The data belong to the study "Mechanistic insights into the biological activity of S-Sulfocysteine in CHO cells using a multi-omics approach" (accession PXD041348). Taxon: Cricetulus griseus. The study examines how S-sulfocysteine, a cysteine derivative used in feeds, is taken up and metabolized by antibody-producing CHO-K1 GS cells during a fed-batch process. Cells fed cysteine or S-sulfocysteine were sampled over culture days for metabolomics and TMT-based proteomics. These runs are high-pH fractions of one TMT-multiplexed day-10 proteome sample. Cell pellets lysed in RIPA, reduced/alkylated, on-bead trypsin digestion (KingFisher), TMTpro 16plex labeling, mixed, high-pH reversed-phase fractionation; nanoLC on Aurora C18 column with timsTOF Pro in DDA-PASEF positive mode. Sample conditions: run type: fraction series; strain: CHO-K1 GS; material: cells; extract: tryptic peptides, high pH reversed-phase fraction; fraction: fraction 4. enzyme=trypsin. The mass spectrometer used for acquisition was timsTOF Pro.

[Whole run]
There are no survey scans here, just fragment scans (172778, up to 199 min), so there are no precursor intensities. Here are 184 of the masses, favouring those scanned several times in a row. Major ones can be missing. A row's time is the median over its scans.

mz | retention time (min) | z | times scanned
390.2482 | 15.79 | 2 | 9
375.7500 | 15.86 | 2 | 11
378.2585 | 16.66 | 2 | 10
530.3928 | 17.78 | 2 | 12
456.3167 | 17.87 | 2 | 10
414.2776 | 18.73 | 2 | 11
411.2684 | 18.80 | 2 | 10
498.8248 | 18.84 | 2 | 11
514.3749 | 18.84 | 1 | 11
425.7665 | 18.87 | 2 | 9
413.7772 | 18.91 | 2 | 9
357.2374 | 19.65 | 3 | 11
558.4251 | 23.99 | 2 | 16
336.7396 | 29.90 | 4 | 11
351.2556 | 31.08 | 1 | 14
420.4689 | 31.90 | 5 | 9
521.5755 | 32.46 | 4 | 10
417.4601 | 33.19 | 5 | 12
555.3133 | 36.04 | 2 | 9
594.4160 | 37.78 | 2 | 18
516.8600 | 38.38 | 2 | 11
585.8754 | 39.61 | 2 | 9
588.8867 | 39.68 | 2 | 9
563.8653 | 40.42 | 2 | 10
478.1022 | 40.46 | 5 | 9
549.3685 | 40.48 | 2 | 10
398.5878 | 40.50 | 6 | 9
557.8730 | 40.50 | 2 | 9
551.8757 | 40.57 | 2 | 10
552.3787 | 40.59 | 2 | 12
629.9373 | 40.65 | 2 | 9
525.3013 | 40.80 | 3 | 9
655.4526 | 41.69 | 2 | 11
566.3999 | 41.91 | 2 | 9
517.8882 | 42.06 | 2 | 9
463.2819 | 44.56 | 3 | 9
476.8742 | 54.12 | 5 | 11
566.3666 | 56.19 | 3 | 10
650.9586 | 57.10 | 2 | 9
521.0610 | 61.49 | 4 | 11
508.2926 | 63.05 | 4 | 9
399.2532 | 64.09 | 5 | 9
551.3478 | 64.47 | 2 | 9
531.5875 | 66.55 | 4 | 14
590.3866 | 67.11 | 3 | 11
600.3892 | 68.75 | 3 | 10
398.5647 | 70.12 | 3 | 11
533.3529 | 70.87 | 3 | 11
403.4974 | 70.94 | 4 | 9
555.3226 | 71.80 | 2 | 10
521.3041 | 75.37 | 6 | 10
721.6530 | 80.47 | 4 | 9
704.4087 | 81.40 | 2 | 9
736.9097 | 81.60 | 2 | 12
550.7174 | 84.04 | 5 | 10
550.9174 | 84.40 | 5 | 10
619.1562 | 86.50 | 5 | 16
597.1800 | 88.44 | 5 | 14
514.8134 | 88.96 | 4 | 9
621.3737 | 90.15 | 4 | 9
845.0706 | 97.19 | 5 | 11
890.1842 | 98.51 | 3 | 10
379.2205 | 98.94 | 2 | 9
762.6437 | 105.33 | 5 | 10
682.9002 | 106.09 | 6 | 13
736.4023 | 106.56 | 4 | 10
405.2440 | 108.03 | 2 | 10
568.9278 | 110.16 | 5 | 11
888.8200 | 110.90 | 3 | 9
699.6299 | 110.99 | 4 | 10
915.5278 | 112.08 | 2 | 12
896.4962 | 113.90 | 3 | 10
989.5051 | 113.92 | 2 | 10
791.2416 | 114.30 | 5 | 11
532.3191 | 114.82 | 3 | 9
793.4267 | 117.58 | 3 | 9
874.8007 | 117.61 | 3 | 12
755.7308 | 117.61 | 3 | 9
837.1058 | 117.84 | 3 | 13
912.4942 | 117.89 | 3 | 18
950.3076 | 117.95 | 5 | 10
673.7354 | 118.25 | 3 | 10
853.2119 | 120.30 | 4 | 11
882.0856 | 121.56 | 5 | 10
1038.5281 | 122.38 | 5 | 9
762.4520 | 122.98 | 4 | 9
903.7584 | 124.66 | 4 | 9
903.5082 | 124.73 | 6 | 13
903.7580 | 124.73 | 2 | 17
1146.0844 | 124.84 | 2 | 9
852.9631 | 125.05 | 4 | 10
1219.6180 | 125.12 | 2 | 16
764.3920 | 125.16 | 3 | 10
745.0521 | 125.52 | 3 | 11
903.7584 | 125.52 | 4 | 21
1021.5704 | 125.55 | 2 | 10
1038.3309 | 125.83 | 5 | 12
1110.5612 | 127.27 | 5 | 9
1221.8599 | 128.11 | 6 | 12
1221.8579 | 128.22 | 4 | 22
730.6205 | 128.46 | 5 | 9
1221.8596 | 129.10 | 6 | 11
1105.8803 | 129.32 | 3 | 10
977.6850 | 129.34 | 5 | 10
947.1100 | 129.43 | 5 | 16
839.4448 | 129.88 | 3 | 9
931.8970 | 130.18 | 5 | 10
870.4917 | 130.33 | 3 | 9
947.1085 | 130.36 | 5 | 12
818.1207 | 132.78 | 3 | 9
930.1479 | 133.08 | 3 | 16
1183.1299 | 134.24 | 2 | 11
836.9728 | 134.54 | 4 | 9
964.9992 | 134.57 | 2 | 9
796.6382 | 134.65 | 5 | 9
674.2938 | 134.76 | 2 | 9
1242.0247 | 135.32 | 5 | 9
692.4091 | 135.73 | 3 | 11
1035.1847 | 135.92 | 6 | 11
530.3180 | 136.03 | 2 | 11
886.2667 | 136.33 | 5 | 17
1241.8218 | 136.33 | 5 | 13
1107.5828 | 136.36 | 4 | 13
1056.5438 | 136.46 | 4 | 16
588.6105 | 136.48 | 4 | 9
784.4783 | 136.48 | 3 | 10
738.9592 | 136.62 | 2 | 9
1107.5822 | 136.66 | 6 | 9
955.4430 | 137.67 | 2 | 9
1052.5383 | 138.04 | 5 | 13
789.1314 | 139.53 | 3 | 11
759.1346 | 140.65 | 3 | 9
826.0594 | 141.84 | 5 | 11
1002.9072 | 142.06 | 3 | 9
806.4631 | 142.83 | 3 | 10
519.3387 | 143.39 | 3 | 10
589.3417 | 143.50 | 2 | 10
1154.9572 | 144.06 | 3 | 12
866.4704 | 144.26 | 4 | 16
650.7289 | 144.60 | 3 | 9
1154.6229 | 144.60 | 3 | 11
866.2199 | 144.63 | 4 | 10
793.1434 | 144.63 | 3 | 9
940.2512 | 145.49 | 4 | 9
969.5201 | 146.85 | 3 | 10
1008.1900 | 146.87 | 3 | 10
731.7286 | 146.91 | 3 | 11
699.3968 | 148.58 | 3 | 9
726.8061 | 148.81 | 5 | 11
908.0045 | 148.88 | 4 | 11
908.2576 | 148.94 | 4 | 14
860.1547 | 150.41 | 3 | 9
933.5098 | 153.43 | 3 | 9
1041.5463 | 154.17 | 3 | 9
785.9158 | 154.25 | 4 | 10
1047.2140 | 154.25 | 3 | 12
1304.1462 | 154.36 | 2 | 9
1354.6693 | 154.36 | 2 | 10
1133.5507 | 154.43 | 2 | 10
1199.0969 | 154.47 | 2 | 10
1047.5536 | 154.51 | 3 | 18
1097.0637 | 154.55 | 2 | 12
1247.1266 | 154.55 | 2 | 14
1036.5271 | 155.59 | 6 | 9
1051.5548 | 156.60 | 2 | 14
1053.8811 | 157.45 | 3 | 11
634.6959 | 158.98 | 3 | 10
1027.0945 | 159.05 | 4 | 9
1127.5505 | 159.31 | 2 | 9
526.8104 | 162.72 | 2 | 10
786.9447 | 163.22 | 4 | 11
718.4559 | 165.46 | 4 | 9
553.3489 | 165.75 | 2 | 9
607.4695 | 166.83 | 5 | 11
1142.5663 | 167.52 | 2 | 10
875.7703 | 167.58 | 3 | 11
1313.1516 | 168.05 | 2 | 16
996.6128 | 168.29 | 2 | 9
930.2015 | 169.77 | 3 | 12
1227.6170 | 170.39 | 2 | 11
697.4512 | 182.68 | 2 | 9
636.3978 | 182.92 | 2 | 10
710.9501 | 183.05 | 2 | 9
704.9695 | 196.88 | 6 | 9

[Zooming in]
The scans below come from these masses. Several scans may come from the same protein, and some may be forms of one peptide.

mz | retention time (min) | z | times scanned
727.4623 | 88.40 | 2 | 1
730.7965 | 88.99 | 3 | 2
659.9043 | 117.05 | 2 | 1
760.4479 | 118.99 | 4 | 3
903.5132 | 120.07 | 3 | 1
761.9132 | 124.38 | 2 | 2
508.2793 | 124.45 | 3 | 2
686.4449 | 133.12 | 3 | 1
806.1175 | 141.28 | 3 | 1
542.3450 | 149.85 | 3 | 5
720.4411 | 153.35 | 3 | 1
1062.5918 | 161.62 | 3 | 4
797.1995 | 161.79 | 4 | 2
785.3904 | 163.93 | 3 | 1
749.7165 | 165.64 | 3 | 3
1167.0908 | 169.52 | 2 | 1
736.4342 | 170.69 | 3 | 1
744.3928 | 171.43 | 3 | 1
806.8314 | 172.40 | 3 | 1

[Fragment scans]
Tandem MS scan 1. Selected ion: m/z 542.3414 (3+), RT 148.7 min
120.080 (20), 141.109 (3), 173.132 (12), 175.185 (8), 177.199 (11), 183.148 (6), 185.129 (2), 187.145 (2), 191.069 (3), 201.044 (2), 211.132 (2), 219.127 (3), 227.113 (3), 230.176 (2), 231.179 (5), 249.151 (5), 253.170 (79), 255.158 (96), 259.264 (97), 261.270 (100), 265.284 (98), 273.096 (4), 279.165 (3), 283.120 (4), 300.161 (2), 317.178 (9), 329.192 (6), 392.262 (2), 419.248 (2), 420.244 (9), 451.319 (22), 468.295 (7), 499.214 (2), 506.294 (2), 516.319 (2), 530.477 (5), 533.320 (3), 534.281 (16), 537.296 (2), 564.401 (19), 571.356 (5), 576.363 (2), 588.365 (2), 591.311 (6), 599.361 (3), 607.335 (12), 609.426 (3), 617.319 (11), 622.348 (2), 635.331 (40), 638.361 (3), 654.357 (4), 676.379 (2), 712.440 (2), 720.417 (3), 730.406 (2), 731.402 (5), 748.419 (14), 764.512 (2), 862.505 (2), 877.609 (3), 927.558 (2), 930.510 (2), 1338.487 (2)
Likeliest peptide: [+304.2071]-DNTLLSLLK[+304.2071]
Assignment confidence: 99%
Matched peaks: 635.331 is b3, 451.319 is y1, 564.401 is y2, 534.281 is b2, 748.419 is b4, 607.335 is a3, 617.319 is b3-H2O, 420.244 is b1, 731.402 is b4-NH3, 720.417 is a4, 877.609 is y5, 730.406 is b4-H2O, 764.512 is y4, 930.510 is b6-H2O, 506.294 is a2

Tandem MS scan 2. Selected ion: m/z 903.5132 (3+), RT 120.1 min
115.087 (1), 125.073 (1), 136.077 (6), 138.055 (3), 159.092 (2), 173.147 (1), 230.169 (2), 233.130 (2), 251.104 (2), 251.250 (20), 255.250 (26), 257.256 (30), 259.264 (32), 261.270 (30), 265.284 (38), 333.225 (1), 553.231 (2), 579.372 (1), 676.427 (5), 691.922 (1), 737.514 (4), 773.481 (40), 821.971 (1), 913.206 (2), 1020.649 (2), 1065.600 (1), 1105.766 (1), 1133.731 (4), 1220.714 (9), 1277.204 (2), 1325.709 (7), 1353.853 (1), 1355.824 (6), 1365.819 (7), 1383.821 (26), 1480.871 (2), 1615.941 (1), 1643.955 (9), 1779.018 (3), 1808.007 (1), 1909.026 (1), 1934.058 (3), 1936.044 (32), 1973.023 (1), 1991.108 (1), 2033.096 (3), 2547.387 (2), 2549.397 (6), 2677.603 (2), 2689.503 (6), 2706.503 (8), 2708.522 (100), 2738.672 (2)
Likeliest peptide: [+304.2071]-K[+304.2071]PWLSYPYYEPPQK[+304.2071]
Assignment confidence: 99%
Matched peaks: 2708.522 is precursor, 773.481 is y4, 1936.044 is b10, 1383.821 is b6, 1643.955 is b8, 1365.819 is b6-H2O, 1325.709 is y8, 136.077 is imm(Y), 1355.824 is a6, 676.427 is y3, 737.514 is b1, 1133.731 is b4, 2033.096 is b11, 1480.871 is b7, 1020.649 is b3, 159.092 is imm(W), 553.231 is internal PYYE, 1065.600 is y6, 579.372 is y2, 1615.941 is a8

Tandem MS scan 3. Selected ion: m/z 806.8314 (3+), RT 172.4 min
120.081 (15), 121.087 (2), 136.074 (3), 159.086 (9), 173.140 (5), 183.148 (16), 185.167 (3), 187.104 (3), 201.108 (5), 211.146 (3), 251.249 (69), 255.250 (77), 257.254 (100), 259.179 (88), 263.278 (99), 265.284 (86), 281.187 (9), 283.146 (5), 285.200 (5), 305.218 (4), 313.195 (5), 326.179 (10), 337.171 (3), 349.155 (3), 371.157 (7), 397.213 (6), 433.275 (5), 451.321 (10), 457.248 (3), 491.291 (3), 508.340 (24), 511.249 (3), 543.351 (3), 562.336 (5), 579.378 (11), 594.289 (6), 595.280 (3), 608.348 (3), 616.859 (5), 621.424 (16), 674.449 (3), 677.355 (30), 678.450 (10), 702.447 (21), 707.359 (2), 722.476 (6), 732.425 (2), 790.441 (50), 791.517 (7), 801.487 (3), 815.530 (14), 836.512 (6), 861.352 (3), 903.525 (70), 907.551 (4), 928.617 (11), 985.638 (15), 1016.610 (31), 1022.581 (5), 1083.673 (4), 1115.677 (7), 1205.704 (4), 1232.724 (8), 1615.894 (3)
Likeliest peptide: [+304.2071]-QIGVLLGVLDSDIIVQK[+304.2071]
Assignment confidence: 90%
Matched peaks: 702.447 is b4, 985.638 is b7, 815.530 is b5, 928.617 is b6, 579.378 is y2, 451.321 is y1, 678.450 is y3, 433.275 is b1, 674.449 is a4

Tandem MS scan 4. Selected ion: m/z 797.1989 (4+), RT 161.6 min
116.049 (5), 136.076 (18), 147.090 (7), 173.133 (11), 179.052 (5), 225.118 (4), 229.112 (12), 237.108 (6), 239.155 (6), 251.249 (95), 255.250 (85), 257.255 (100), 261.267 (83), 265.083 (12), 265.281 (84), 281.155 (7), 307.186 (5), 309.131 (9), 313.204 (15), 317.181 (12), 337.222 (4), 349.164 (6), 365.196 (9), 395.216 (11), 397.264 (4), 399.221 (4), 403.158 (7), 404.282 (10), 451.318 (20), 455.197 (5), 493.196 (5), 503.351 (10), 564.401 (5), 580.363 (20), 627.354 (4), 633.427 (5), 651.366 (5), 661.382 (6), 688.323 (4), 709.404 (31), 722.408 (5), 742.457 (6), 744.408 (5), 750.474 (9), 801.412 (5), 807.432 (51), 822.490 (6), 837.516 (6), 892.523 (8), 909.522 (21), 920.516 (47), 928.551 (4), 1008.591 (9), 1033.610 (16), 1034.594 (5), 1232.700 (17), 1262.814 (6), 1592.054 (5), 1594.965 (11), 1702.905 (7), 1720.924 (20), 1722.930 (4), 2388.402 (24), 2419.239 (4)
Likeliest peptide: [+304.2071]-VVC[+57.0215]SGLLQASSSNLITGSVVSIEEK[+304.2071]
Assignment confidence: 99%
Matched peaks: 807.432 is b5, 920.516 is b6, 709.404 is y3, 909.522 is y5, 1720.924 is b14, 451.318 is y1, 580.363 is y2, 1232.700 is b9, 1033.610 is b7, 503.351 is b2, 404.282 is b1, 1008.591 is y6, 892.523 is a6, 1702.905 is b14-H2O, 822.490 is y4

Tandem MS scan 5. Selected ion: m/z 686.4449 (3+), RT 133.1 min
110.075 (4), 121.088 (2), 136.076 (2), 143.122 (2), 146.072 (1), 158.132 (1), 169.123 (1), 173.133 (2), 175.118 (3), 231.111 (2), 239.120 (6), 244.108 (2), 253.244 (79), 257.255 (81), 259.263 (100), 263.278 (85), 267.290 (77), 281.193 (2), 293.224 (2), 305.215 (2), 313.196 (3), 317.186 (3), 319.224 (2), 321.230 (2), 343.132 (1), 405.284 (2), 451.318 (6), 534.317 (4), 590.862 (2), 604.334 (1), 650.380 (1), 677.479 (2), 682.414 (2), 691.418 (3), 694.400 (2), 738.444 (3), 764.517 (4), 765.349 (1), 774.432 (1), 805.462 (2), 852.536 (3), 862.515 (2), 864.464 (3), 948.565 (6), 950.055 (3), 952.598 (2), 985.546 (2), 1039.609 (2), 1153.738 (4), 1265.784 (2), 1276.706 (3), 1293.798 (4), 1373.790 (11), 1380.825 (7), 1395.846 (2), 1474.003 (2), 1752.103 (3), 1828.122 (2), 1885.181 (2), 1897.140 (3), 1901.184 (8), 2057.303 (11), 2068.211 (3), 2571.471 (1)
Relative to scan 1, the neutral mass is about 432.31 Da heavier. Shared peaks include scan 1's y1 and y4. Moved by the same mass: that scan's b1 to 852.536 (b2 here).
Likeliest peptide: [+304.2071]-K[+304.2071]DNTLLSLLK[+304.2071]
Assignment confidence: 90%
Matched peaks: 2057.303 is precursor, 1380.825 is b7, 451.318 is y1, 948.565 is b3-H2O, 534.317 is b4 2+, 1293.798 is b6, 764.517 is y4, 852.536 is b2, 738.444 is b8-H2O 2+, 677.479 is y3, 590.862 is b5 2+, 305.215 is tag ion

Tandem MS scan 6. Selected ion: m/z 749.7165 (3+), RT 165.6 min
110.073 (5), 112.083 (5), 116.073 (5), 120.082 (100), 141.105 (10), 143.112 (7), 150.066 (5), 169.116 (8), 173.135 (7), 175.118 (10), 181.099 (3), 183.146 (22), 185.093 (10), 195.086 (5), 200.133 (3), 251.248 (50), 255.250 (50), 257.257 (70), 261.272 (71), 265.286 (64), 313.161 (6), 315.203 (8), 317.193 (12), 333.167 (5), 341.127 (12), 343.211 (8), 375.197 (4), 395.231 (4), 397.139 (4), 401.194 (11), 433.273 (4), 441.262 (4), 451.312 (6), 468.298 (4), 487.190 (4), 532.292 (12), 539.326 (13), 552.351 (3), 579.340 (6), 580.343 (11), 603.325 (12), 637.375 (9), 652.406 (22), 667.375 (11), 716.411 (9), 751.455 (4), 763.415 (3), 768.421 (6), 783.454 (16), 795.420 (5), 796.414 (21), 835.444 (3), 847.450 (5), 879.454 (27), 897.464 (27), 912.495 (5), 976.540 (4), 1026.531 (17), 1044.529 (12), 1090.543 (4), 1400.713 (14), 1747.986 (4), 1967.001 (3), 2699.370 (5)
Likeliest peptide: [+304.2071]-AGFSETFLNEMIAPIM[+15.9949]R
Assignment confidence: 99%
Matched peaks: 120.082 is imm(F), 897.464 is b6, 879.454 is b6-H2O, 796.414 is b5, 1026.531 is b7-H2O, 783.454 is y7-CH4SO, 1400.713 is b10, 539.326 is y5-CH4SO, 532.292 is y4, 1044.529 is b7, 603.325 is y5, 580.343 is b3, 667.375 is b4, 175.118 is y1, 716.411 is y6, 768.421 is a5, 847.450 is y7, 912.495 is y8-CH4SO, 433.273 is b2, 1090.543 is y9, 552.351 is a3

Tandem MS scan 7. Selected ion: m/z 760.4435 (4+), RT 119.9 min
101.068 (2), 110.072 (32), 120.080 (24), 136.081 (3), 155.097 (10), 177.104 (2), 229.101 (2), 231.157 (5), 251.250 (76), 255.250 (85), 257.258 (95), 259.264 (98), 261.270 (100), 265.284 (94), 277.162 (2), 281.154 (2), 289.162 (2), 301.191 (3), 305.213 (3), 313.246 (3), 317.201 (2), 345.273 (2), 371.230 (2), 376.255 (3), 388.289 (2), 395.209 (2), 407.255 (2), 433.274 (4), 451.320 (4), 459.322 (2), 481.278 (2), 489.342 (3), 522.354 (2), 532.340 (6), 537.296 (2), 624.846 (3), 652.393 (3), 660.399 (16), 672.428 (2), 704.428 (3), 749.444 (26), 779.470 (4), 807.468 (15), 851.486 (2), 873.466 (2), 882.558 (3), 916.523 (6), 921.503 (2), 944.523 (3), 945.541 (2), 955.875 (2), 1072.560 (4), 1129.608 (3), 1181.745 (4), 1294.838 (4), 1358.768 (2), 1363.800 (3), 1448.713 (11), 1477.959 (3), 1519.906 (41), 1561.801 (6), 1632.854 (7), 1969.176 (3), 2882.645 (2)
Likeliest peptide: no confident match
Seems to contain ions of: [+304.2071]-QVQFHQGFGDLAILK[+304.2071]PSNK[+304.2071]/4 at m/z 760.70, with 451.320 is y1, 532.340 is b2, 652.393 is y3, 660.399 is b3, 749.444 is y4, 807.468 is b4, 944.523 is b5, 1129.608 is b7, 1181.745 is y5, 1294.838 is y6, 1561.801 is b11, 1632.854 is b12

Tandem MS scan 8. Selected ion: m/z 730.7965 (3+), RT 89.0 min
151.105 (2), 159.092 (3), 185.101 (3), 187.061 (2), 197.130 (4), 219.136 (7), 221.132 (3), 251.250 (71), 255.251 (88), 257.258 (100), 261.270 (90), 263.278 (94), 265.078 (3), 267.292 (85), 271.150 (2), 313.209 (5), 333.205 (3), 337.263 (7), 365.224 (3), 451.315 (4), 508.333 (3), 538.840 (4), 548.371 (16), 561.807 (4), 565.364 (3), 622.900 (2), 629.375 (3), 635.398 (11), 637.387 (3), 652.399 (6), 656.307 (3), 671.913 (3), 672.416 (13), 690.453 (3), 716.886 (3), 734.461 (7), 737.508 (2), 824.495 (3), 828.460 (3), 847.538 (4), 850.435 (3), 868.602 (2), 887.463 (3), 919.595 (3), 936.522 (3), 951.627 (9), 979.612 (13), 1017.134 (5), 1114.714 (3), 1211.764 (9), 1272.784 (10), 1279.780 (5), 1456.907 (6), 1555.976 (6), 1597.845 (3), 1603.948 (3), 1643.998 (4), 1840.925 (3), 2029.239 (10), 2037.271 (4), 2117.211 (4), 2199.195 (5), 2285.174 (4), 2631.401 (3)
Likeliest peptide: [+304.2071]-K[+304.2071]NQPPVAIVSPK[+304.2071]
Assignment confidence: 90%
Matched peaks: 548.371 is y2, 979.612 is b3, 672.416 is b7 2+, 635.398 is y3, 1272.784 is b6, 1211.764 is y9, 951.627 is a3, 734.461 is y4, 1456.907 is b8, 1555.976 is b9, 451.315 is y1, 538.840 is b4 2+, 1114.714 is y8, 737.508 is b1

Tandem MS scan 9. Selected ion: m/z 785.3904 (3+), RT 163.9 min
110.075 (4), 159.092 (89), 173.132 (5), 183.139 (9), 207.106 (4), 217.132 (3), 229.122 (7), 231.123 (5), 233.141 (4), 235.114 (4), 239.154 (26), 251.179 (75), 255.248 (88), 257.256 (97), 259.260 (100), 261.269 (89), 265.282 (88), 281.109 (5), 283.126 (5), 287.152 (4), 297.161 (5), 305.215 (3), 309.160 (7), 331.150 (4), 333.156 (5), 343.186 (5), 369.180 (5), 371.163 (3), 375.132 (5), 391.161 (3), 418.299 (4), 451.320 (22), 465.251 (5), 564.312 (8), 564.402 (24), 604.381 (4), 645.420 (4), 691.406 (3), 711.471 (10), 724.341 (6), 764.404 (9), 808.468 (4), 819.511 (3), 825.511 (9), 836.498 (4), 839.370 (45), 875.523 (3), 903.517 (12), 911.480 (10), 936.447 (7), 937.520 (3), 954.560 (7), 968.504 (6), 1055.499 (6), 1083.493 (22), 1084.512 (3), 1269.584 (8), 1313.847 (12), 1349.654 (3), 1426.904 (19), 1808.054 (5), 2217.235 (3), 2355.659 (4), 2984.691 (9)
Likeliest peptide: [+304.2071]-C[+57.0215]VC[+57.0215]DPFWMENFIK[+304.2071]
Assignment confidence: 99%
Matched peaks: 159.092 is imm(W), 839.370 is b4, 564.402 is y2, 1083.493 is b6, 451.320 is y1, 711.471 is y3, 825.511 is y4, 1269.584 is b7, 564.312 is b2, 936.447 is y12-H2O 2+, 954.560 is y5, 724.341 is b3, 1055.499 is a6, 465.251 is b1, 375.132 is internal VC[+57.0215]D, 391.161 is internal ENF, 305.215 is tag ion, 937.520 is y5-NH3

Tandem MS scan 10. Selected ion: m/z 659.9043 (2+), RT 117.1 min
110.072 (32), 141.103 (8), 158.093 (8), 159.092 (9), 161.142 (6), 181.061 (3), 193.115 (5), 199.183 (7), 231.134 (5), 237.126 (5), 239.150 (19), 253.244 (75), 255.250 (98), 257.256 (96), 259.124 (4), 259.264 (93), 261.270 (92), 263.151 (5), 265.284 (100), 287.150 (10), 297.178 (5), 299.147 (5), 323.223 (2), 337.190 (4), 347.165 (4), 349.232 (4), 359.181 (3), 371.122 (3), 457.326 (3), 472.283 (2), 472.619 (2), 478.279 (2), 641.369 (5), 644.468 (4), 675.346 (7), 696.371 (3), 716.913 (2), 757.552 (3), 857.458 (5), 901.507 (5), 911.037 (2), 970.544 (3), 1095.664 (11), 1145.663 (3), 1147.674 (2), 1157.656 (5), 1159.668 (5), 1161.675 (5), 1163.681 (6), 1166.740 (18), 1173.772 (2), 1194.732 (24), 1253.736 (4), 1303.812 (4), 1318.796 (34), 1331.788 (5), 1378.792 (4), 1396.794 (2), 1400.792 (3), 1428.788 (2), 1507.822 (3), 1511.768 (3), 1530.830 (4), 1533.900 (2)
Likeliest peptide: [+304.2071]-LLLLTNGDR
Assignment confidence: 90%
Matched peaks: 1318.796 is precursor, 158.093 is y1-NH3, 675.346 is y6, 901.507 is y8, 347.165 is y3, 644.468 is b3, 757.552 is b4

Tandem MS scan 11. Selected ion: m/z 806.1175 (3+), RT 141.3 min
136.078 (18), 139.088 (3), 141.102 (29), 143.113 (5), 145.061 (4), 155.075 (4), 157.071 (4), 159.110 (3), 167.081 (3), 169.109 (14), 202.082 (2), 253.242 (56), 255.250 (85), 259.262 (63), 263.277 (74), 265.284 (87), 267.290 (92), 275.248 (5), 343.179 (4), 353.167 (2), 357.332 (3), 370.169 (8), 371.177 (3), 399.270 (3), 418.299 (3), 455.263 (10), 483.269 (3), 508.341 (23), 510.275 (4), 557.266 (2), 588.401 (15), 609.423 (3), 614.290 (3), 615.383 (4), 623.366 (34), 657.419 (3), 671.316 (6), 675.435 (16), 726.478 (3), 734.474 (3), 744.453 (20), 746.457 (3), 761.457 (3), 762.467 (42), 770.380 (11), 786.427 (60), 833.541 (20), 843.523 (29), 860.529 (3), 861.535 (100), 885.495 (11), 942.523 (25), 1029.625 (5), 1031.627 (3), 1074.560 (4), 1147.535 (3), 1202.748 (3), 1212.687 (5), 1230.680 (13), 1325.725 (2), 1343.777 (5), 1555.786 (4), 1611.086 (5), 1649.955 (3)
Likeliest peptide: [+304.2071]-LGLSSVPASGGLMGVYDGK[+304.2071]
Assignment confidence: 99%
Matched peaks: 861.535 is b6, 786.427 is y4, 762.467 is b5, 623.366 is y3, 843.523 is b6-H2O, 942.523 is y6, 508.341 is y2, 833.541 is a6, 744.453 is b5-H2O, 136.078 is imm(Y), 675.435 is b4, 588.401 is b3, 1230.680 is b11, 885.495 is y5, 370.169 is internal PASGG, 1029.625 is b8, 1212.687 is b11-H2O, 1343.777 is b12, 1555.786 is y13, 734.474 is a5, 657.419 is b4-H2O, 418.299 is b1, 202.082 is internal SGG

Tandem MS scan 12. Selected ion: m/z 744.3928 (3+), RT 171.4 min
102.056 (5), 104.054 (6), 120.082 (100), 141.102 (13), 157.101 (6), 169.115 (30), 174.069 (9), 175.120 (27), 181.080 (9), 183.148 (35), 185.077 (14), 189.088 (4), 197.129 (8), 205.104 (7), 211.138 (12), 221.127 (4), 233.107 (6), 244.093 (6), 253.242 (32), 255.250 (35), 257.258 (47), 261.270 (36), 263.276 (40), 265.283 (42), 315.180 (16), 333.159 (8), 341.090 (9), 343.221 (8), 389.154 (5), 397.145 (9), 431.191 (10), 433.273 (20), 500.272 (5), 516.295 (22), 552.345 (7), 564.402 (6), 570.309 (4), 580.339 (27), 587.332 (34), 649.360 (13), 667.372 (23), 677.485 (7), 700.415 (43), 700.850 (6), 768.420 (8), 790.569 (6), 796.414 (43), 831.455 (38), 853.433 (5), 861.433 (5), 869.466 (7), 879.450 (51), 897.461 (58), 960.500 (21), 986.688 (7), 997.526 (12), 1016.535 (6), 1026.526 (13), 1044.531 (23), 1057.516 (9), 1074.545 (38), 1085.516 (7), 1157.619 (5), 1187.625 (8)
Against scan 6, the neutral mass is about 15.97 Da lighter. Recurring here: that scan's b2, b3, b4, b5, b6, b7 and y1.
Likeliest peptide: [+304.2071]-AGFSETFLNEMIAPIMR
Assignment confidence: 99%
Matched peaks: 120.082 is imm(F), 897.461 is b6, 879.450 is b6-H2O, 796.414 is b5, 700.415 is y6, 831.455 is y7, 1074.545 is y9, 587.332 is y5, 580.339 is b3, 175.120 is y1, 1044.531 is b7, 667.372 is b4, 516.295 is y4, 960.500 is y8, 433.273 is b2, 649.360 is b4-H2O, 1026.526 is b7-H2O, 1057.516 is y9-NH3, 1187.625 is y10, 768.420 is a5, 552.345 is a3, 869.466 is a6, 1016.535 is a7, 244.093 is internal NE, 104.054 is imm(M), 1157.619 is b8, 102.056 is imm(E), 570.309 is y5-NH3

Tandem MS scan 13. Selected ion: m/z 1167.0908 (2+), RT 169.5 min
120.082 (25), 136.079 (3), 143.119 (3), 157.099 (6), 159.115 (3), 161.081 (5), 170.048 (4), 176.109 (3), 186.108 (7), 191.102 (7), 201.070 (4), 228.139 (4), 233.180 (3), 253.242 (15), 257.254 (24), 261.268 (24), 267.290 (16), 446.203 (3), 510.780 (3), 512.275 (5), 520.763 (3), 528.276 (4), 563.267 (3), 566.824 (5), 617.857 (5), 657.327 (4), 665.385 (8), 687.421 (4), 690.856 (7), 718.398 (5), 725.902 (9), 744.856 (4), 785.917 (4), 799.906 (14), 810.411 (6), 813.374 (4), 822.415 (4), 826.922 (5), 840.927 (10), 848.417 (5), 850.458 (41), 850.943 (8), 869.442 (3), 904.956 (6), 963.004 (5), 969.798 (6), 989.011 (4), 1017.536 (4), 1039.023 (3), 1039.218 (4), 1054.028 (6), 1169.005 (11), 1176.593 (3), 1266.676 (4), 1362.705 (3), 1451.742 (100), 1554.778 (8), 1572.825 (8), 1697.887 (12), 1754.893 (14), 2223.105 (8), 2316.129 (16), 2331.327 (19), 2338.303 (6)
Likeliest peptide: [+304.2071]-VNFGQSTDLNAFVGAVSMTA
Assignment confidence: 90%
Matched peaks: 1451.742 is b11, 850.458 is b5, 120.082 is imm(F), 1754.893 is b14, 1697.887 is b13, 665.385 is b3, 191.102 is y2, 1266.676 is b9, 1362.705 is b10-H2O

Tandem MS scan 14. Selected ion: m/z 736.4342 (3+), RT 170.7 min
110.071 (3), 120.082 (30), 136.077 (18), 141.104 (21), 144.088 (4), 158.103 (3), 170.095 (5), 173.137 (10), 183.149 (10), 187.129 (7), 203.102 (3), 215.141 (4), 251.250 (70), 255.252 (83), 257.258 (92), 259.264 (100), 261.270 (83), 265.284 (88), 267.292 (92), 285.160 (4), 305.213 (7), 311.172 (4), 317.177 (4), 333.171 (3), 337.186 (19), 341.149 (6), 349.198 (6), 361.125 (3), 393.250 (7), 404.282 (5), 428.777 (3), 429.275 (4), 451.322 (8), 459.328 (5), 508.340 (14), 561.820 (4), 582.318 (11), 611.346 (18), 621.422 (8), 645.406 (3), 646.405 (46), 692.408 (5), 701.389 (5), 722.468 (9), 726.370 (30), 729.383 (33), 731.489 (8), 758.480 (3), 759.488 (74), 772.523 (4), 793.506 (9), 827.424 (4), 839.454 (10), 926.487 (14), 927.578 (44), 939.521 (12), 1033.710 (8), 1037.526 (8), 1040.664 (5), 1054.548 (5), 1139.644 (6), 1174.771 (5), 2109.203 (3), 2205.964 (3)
Likeliest peptide: [+304.2071]-VLELPALLQSIDC[+57.0215]K[+304.2071]
Assignment confidence: 99%
Matched peaks: 759.488 is b4, 646.405 is b3, 927.578 is b6, 726.370 is y3, 611.346 is y2, 926.487 is y5, 839.454 is y4, 1037.526 is y6-NH3, 451.322 is y1, 731.489 is a4, 305.213 is tag ion, 1040.664 is b7, 1054.548 is y6, 404.282 is b1

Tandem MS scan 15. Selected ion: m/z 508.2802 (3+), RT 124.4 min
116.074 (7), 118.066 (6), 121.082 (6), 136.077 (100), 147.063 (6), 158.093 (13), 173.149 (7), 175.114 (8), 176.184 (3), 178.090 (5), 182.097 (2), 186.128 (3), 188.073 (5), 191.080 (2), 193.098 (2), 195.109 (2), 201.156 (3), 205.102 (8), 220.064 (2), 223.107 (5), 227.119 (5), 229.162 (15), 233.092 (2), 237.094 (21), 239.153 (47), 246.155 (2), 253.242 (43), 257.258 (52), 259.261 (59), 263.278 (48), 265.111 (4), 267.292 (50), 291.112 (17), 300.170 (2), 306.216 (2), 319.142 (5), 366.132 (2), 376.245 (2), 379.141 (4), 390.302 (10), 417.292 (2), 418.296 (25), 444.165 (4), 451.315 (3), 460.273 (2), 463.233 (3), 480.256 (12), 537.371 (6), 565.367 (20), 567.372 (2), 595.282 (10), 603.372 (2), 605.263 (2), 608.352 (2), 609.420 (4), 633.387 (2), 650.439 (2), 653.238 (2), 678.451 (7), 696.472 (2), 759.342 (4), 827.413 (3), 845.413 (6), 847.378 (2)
Likeliest peptide: [+304.2071]-LFLSYDYAAR
Assignment confidence: 98%
Matched peaks: 136.077 is imm(Y), 418.296 is b1, 565.367 is b2, 158.093 is y1-NH3, 480.256 is y4, 595.282 is y5, 390.302 is a1, 678.451 is b3, 537.371 is a2, 463.233 is y4-NH3, 246.155 is y2, 300.170 is y3-NH3, 366.132 is internal SYD

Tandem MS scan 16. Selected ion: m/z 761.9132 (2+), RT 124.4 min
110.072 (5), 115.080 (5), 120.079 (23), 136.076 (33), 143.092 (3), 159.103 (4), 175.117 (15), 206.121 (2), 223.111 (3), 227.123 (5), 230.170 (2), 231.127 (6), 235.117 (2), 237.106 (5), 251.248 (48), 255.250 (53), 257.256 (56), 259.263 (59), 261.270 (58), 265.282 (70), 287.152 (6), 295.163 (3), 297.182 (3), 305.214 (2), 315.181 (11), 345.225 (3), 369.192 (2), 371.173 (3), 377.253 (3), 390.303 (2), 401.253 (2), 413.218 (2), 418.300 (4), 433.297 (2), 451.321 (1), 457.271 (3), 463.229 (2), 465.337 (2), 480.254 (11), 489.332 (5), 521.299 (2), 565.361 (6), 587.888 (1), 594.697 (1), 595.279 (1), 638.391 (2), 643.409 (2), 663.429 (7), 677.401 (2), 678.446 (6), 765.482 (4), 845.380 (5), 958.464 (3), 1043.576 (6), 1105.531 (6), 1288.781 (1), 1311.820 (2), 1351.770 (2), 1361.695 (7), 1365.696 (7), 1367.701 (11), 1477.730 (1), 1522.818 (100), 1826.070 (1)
Same neutral mass as scan 15, at another charge and at about the same time. The peaks in common include that scan's b1, b2, b3, y4 and y5.
Likeliest peptide: [+304.2071]-LFLSYDYAAR
Assignment confidence: 99%
Matched peaks: 1522.818 is precursor, 136.076 is imm(Y), 120.079 is imm(F), 175.117 is y1, 480.254 is y4, 1043.576 is b6, 565.361 is b2, 1105.531 is y9, 678.446 is b3, 845.380 is y7, 418.300 is b1, 765.482 is b4, 958.464 is y8, 390.303 is a1, 305.214 is tag ion, 463.229 is y4-NH3, 595.279 is y5

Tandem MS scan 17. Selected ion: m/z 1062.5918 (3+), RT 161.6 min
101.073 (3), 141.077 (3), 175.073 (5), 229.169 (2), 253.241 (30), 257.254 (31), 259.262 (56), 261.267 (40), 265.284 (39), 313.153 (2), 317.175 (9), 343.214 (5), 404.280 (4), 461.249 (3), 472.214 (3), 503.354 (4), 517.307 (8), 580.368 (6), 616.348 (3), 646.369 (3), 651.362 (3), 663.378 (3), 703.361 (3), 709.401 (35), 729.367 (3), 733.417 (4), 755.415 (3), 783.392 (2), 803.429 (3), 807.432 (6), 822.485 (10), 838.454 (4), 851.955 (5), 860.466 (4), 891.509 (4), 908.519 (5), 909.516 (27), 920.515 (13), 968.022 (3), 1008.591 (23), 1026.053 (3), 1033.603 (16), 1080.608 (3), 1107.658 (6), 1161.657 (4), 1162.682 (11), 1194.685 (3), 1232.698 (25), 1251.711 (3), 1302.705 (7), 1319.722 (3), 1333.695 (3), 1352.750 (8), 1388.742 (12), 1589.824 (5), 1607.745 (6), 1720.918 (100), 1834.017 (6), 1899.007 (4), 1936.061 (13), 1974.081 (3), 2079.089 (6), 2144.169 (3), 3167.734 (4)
The same neutral mass as scan 4, in a different charge state and at about the same time. The peaks in common include that scan's b7, b9, b14, y2, y3, y4, y5 and y6.
Likeliest peptide: [+304.2071]-VVC[+57.0215]SGLLQASSSNLITGSVVSIEEK[+304.2071]
Assignment confidence: 99%
Matched peaks: 1720.918 is b14, 709.401 is y3, 909.516 is y5, 1232.698 is b9, 1008.591 is y6, 1033.603 is b7, 1936.061 is y16-H2O, 920.515 is b6, 1388.742 is b11-H2O, 822.485 is y4, 1352.750 is y10, 1302.705 is b10-NH3, 580.368 is y2, 2079.089 is b18, 1834.017 is b15, 1107.658 is y7, 807.432 is b5, 1589.824 is b13-H2O, 404.280 is b1, 891.509 is y5-H2O, 1161.657 is b8, 733.417 is y11 2+, 503.354 is b2, 1251.711 is y9, 1194.685 is y8, 1333.695 is y23-NH3 2+, 1319.722 is b10, 1974.081 is b17-H2O, 663.378 is b3

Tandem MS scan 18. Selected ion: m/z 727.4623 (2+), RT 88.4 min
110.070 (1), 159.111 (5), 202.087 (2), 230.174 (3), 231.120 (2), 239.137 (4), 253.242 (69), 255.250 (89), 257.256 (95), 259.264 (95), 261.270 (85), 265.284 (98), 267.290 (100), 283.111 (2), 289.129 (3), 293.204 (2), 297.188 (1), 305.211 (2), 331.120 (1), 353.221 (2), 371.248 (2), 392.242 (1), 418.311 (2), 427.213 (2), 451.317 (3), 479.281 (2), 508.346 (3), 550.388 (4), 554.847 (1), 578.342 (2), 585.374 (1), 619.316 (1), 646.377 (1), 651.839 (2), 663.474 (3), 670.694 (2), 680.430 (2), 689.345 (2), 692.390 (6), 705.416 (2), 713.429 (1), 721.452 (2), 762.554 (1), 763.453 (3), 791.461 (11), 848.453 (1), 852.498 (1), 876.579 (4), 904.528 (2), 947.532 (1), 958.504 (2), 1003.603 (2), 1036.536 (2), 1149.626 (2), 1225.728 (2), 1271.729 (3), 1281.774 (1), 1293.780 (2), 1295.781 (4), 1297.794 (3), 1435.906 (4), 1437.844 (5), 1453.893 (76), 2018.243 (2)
Likeliest peptide: [+304.2071]-SSVNVIVK[+304.2071]
Assignment confidence: 90%
Matched peaks: 791.461 is b5, 692.390 is b4, 550.388 is y2, 876.579 is y5, 451.317 is y1, 663.474 is y3, 904.528 is b6, 1003.603 is b7, 479.281 is b2, 578.342 is b3, 305.211 is tag ion, 762.554 is y4, 392.242 is b1

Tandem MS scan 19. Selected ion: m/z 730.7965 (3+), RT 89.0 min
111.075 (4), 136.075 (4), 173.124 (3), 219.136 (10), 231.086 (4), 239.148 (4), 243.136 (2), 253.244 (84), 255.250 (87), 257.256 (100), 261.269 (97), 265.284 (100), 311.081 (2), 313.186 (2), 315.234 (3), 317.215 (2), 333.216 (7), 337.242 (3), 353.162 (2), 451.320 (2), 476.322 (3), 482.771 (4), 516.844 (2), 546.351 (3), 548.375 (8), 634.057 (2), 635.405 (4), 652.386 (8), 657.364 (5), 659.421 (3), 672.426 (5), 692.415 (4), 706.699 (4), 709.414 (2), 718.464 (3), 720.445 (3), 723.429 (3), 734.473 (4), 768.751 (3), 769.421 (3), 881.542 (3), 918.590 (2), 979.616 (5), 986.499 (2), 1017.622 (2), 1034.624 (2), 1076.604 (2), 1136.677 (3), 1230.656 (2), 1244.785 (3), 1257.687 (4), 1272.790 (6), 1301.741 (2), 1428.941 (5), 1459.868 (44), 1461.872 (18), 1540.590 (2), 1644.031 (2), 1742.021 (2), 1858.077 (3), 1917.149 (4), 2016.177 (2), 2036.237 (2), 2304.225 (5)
Same precursor as scan 8 and at about the same time. Recurring here: that scan's b3, b6, b7 2+, y1, y2, y3 and y4.
Likeliest peptide: [+304.2071]-K[+304.2071]NQPPVAIVSPK[+304.2071]
Assignment confidence: 90%
Matched peaks: 548.375 is y2, 1272.790 is b6, 672.426 is b7 2+, 979.616 is b3, 635.405 is y3, 734.473 is y4, 720.445 is b8-NH3 2+, 918.590 is y6, 451.320 is y1

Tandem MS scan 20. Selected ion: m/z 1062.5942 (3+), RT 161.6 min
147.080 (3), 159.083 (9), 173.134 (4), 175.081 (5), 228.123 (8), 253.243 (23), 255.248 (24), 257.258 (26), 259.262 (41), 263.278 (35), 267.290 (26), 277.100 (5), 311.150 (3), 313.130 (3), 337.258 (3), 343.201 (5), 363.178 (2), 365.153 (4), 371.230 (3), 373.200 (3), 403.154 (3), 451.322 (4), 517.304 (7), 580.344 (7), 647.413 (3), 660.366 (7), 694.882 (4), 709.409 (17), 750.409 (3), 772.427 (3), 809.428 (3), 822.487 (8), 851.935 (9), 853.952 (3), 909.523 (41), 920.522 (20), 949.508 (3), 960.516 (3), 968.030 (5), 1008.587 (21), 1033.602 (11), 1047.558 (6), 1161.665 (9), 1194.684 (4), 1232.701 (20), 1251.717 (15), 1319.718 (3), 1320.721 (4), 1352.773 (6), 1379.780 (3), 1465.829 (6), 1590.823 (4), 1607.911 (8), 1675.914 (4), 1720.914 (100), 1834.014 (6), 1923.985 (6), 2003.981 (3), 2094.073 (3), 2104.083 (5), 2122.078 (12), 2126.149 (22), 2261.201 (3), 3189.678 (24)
Same neutral mass as scan 4, at another charge and at about the same time. The peaks in common include that scan's b7, b9, b14, y1, y3, y4, y5 and y6.
Likeliest peptide: [+304.2071]-VVC[+57.0215]SGLLQASSSNLITGSVVSIEEK[+304.2071]
Assignment confidence: 99%
Matched peaks: 1720.914 is b14, 909.523 is y5, 1008.587 is y6, 920.522 is b6, 1232.701 is b9, 709.409 is y3, 1251.717 is y9, 1033.602 is b7, 1161.665 is b8, 822.487 is y4, 1352.773 is y10, 1834.014 is b15, 1465.829 is y11, 343.201 is internal GSVV, 1320.721 is b10 isotope, 1590.823 is b13-NH3, 1194.684 is y8, 451.322 is y1, 1675.914 is y13-NH3, 1319.718 is b10, 371.230 is internal SGLL, 750.409 is b4

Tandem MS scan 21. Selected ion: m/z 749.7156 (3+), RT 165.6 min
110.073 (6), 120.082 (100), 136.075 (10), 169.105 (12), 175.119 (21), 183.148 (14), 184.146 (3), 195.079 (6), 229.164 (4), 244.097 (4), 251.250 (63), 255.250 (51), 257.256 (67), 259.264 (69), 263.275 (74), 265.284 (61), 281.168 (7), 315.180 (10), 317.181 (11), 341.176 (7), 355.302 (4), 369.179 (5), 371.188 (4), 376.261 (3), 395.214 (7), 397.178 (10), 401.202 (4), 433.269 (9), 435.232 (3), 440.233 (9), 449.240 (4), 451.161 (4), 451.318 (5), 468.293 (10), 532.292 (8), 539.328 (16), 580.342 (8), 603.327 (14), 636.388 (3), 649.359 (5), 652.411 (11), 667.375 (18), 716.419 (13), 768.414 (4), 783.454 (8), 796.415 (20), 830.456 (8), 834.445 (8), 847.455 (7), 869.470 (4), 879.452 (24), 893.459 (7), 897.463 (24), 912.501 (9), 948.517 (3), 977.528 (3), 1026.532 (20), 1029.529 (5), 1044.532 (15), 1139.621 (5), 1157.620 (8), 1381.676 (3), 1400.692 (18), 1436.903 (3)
Same precursor as scan 6 and at about the same time. The peaks in common include that scan's b6, b7, b10, y1, y4, y5, y6 and y7.
Likeliest peptide: [+304.2071]-AGFSETFLNEMIAPIM[+15.9949]R
Assignment confidence: 99%
Matched peaks: 120.082 is imm(F), 897.463 is b6, 879.452 is b6-H2O, 175.119 is y1, 796.415 is b5, 1026.532 is b7-H2O, 667.375 is b4, 1400.692 is b10, 539.328 is y5-CH4SO, 1044.532 is b7, 603.327 is y5, 716.419 is y6, 652.411 is y6-CH4SO, 468.293 is y4-CH4SO, 912.501 is y8-CH4SO, 433.269 is b2, 580.342 is b3, 532.292 is y4, 783.454 is y7-CH4SO, 1157.620 is b8, 847.455 is y7, 1139.621 is b8-H2O, 649.359 is b4-H2O, 869.470 is a6, 435.232 is y3

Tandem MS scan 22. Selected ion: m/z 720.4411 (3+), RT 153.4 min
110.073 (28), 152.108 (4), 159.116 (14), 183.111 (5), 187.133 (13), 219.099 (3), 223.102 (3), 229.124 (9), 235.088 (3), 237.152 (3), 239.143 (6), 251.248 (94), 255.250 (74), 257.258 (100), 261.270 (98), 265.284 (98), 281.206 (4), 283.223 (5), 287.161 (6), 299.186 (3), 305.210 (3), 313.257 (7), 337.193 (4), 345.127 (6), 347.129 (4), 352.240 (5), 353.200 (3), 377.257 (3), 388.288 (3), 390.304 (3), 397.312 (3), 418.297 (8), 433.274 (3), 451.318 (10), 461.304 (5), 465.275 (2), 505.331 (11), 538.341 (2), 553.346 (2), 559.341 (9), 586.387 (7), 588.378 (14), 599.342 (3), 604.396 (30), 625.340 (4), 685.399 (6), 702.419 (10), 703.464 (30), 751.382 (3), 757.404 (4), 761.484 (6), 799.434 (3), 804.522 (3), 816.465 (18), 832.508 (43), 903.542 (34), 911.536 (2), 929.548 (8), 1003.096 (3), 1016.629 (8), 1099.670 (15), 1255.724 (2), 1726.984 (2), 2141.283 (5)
Likeliest peptide: [+304.2071]-ISVVEALTLLNNHK[+304.2071]
Assignment confidence: 99%
Matched peaks: 832.508 is b5, 903.542 is b6, 703.464 is b4, 604.396 is b3, 110.073 is imm(H), 816.465 is y4, 1099.670 is b8-H2O, 588.378 is y2, 505.331 is b2, 451.318 is y1, 702.419 is y3, 1016.629 is b7, 929.548 is y5, 418.297 is b1, 586.387 is b3-H2O, 685.399 is y3-NH3, 799.434 is y4-NH3, 390.304 is a1, 465.275 is y5 2+

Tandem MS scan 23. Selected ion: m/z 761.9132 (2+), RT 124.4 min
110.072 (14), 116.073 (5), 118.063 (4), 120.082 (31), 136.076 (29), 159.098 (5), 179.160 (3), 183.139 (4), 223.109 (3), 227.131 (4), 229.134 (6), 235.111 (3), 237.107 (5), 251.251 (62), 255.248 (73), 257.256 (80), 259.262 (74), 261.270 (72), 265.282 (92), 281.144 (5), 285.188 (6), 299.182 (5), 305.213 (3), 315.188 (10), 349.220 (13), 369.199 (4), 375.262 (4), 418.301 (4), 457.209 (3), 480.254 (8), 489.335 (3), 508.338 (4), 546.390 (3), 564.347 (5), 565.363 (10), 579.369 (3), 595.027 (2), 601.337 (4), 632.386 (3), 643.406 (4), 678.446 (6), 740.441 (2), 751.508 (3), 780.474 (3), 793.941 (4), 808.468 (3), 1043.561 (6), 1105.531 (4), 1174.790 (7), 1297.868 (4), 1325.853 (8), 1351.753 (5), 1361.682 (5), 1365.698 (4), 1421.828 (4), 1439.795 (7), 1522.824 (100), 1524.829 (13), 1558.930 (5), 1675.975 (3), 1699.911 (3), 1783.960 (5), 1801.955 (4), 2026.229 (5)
Same precursor as scan 16 and at about the same time. Shared peaks include scan 16's b1, b2, b3, b6, y4 and y9.
Likeliest peptide: [+304.2071]-LFLSYDYAAR
Assignment confidence: 90%
Matched peaks: 120.082 is imm(F), 136.076 is imm(Y), 565.363 is b2, 480.254 is y4, 678.446 is b3, 229.134 is y2-NH3, 1043.561 is b6, 299.182 is y3-H2O, 418.301 is b1, 1105.531 is y9, 305.213 is tag ion

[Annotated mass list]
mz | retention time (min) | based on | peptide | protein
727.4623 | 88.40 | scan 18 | [+304.2071]-SSVNVIVK[+304.2071] | Dyslexia-associated protein KIAA0319-like protein homolog isoform X2 (A0A9J7FE36)
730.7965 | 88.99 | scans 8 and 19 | [+304.2071]-K[+304.2071]NQPPVAIVSPK[+304.2071] | Dyslexia-associated protein KIAA0319-like protein homolog isoform X2 (A0A9J7FE36)
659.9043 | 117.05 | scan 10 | [+304.2071]-LLLLTNGDR | Nanp
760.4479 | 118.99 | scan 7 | unknown | -
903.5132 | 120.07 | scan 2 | [+304.2071]-K[+304.2071]PWLSYPYYEPPQK[+304.2071] | Pcyox1
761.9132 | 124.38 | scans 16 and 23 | [+304.2071]-LFLSYDYAAR | Pcyox1
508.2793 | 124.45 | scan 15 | [+304.2071]-LFLSYDYAAR | Pcyox1
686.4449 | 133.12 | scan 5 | [+304.2071]-K[+304.2071]DNTLLSLLK[+304.2071] | Ndufaf4
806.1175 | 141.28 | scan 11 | [+304.2071]-LGLSSVPASGGLMGVYDGK[+304.2071] | Pcyox1
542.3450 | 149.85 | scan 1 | [+304.2071]-DNTLLSLLK[+304.2071] | Ndufaf4
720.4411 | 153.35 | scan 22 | [+304.2071]-ISVVEALTLLNNHK[+304.2071] | Ndufaf4
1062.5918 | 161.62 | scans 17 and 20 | [+304.2071]-VVC[+57.0215]SGLLQASSSNLITGSVVSIEEK[+304.2071] | Pcyox1
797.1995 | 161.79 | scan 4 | [+304.2071]-VVC[+57.0215]SGLLQASSSNLITGSVVSIEEK[+304.2071] | Pcyox1
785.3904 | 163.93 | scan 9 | [+304.2071]-C[+57.0215]VC[+57.0215]DPFWMENFIK[+304.2071] | Dyslexia-associated protein KIAA0319-like protein homolog isoform X2 (A0A9J7FE36)
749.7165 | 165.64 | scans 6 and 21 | [+304.2071]-AGFSETFLNEMIAPIM[+15.9949]R | Pcyox1
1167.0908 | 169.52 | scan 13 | [+304.2071]-VNFGQSTDLNAFVGAVSMTA | Pcyox1
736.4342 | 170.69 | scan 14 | [+304.2071]-VLELPALLQSIDC[+57.0215]K[+304.2071] | Nanp
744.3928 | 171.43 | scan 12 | [+304.2071]-AGFSETFLNEMIAPIMR | Pcyox1
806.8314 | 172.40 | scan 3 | [+304.2071]-QIGVLLGVLDSDIIVQK[+304.2071] | Dyslexia-associated protein KIAA0319-like protein homolog isoform X2 (A0A9J7FE36)

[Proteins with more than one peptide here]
- Scans 1, 5 and 22: 3 peptides of NADH dehydrogenase [ubiquinone] 1 alpha subcomplex assembly factor 4 (Ndufaf4, A0A3L7I490). These scans cover residues 57-66 and 113-126 of its 174 residues.
- Scans 2, 4, 6, 11, 12, 13, 15, 16, 17, 20, 21 and 23: 6 peptides of Prenylcysteine oxidase 1 (Pcyox1, G3HXK8). These scans cover residues 106-124, 206-242, 256-280 and 421-444 of its 505 residues.
- Scans 3, 8, 9, 18 and 19: 4 peptides of Dyslexia-associated protein KIAA0319-like protein homolog isoform X2 (Kiaa0319l, A0A9J7FE36). These scans cover residues 425-436, 700-707, 835-851 and 925-937 of its 1070 residues.
- Scans 10 and 14: 2 peptides of N-acylneuraminate-9-phosphatase (Nanp, G3H6Y8). These scans cover residues 127-135 and 230-243 of its 248 residues.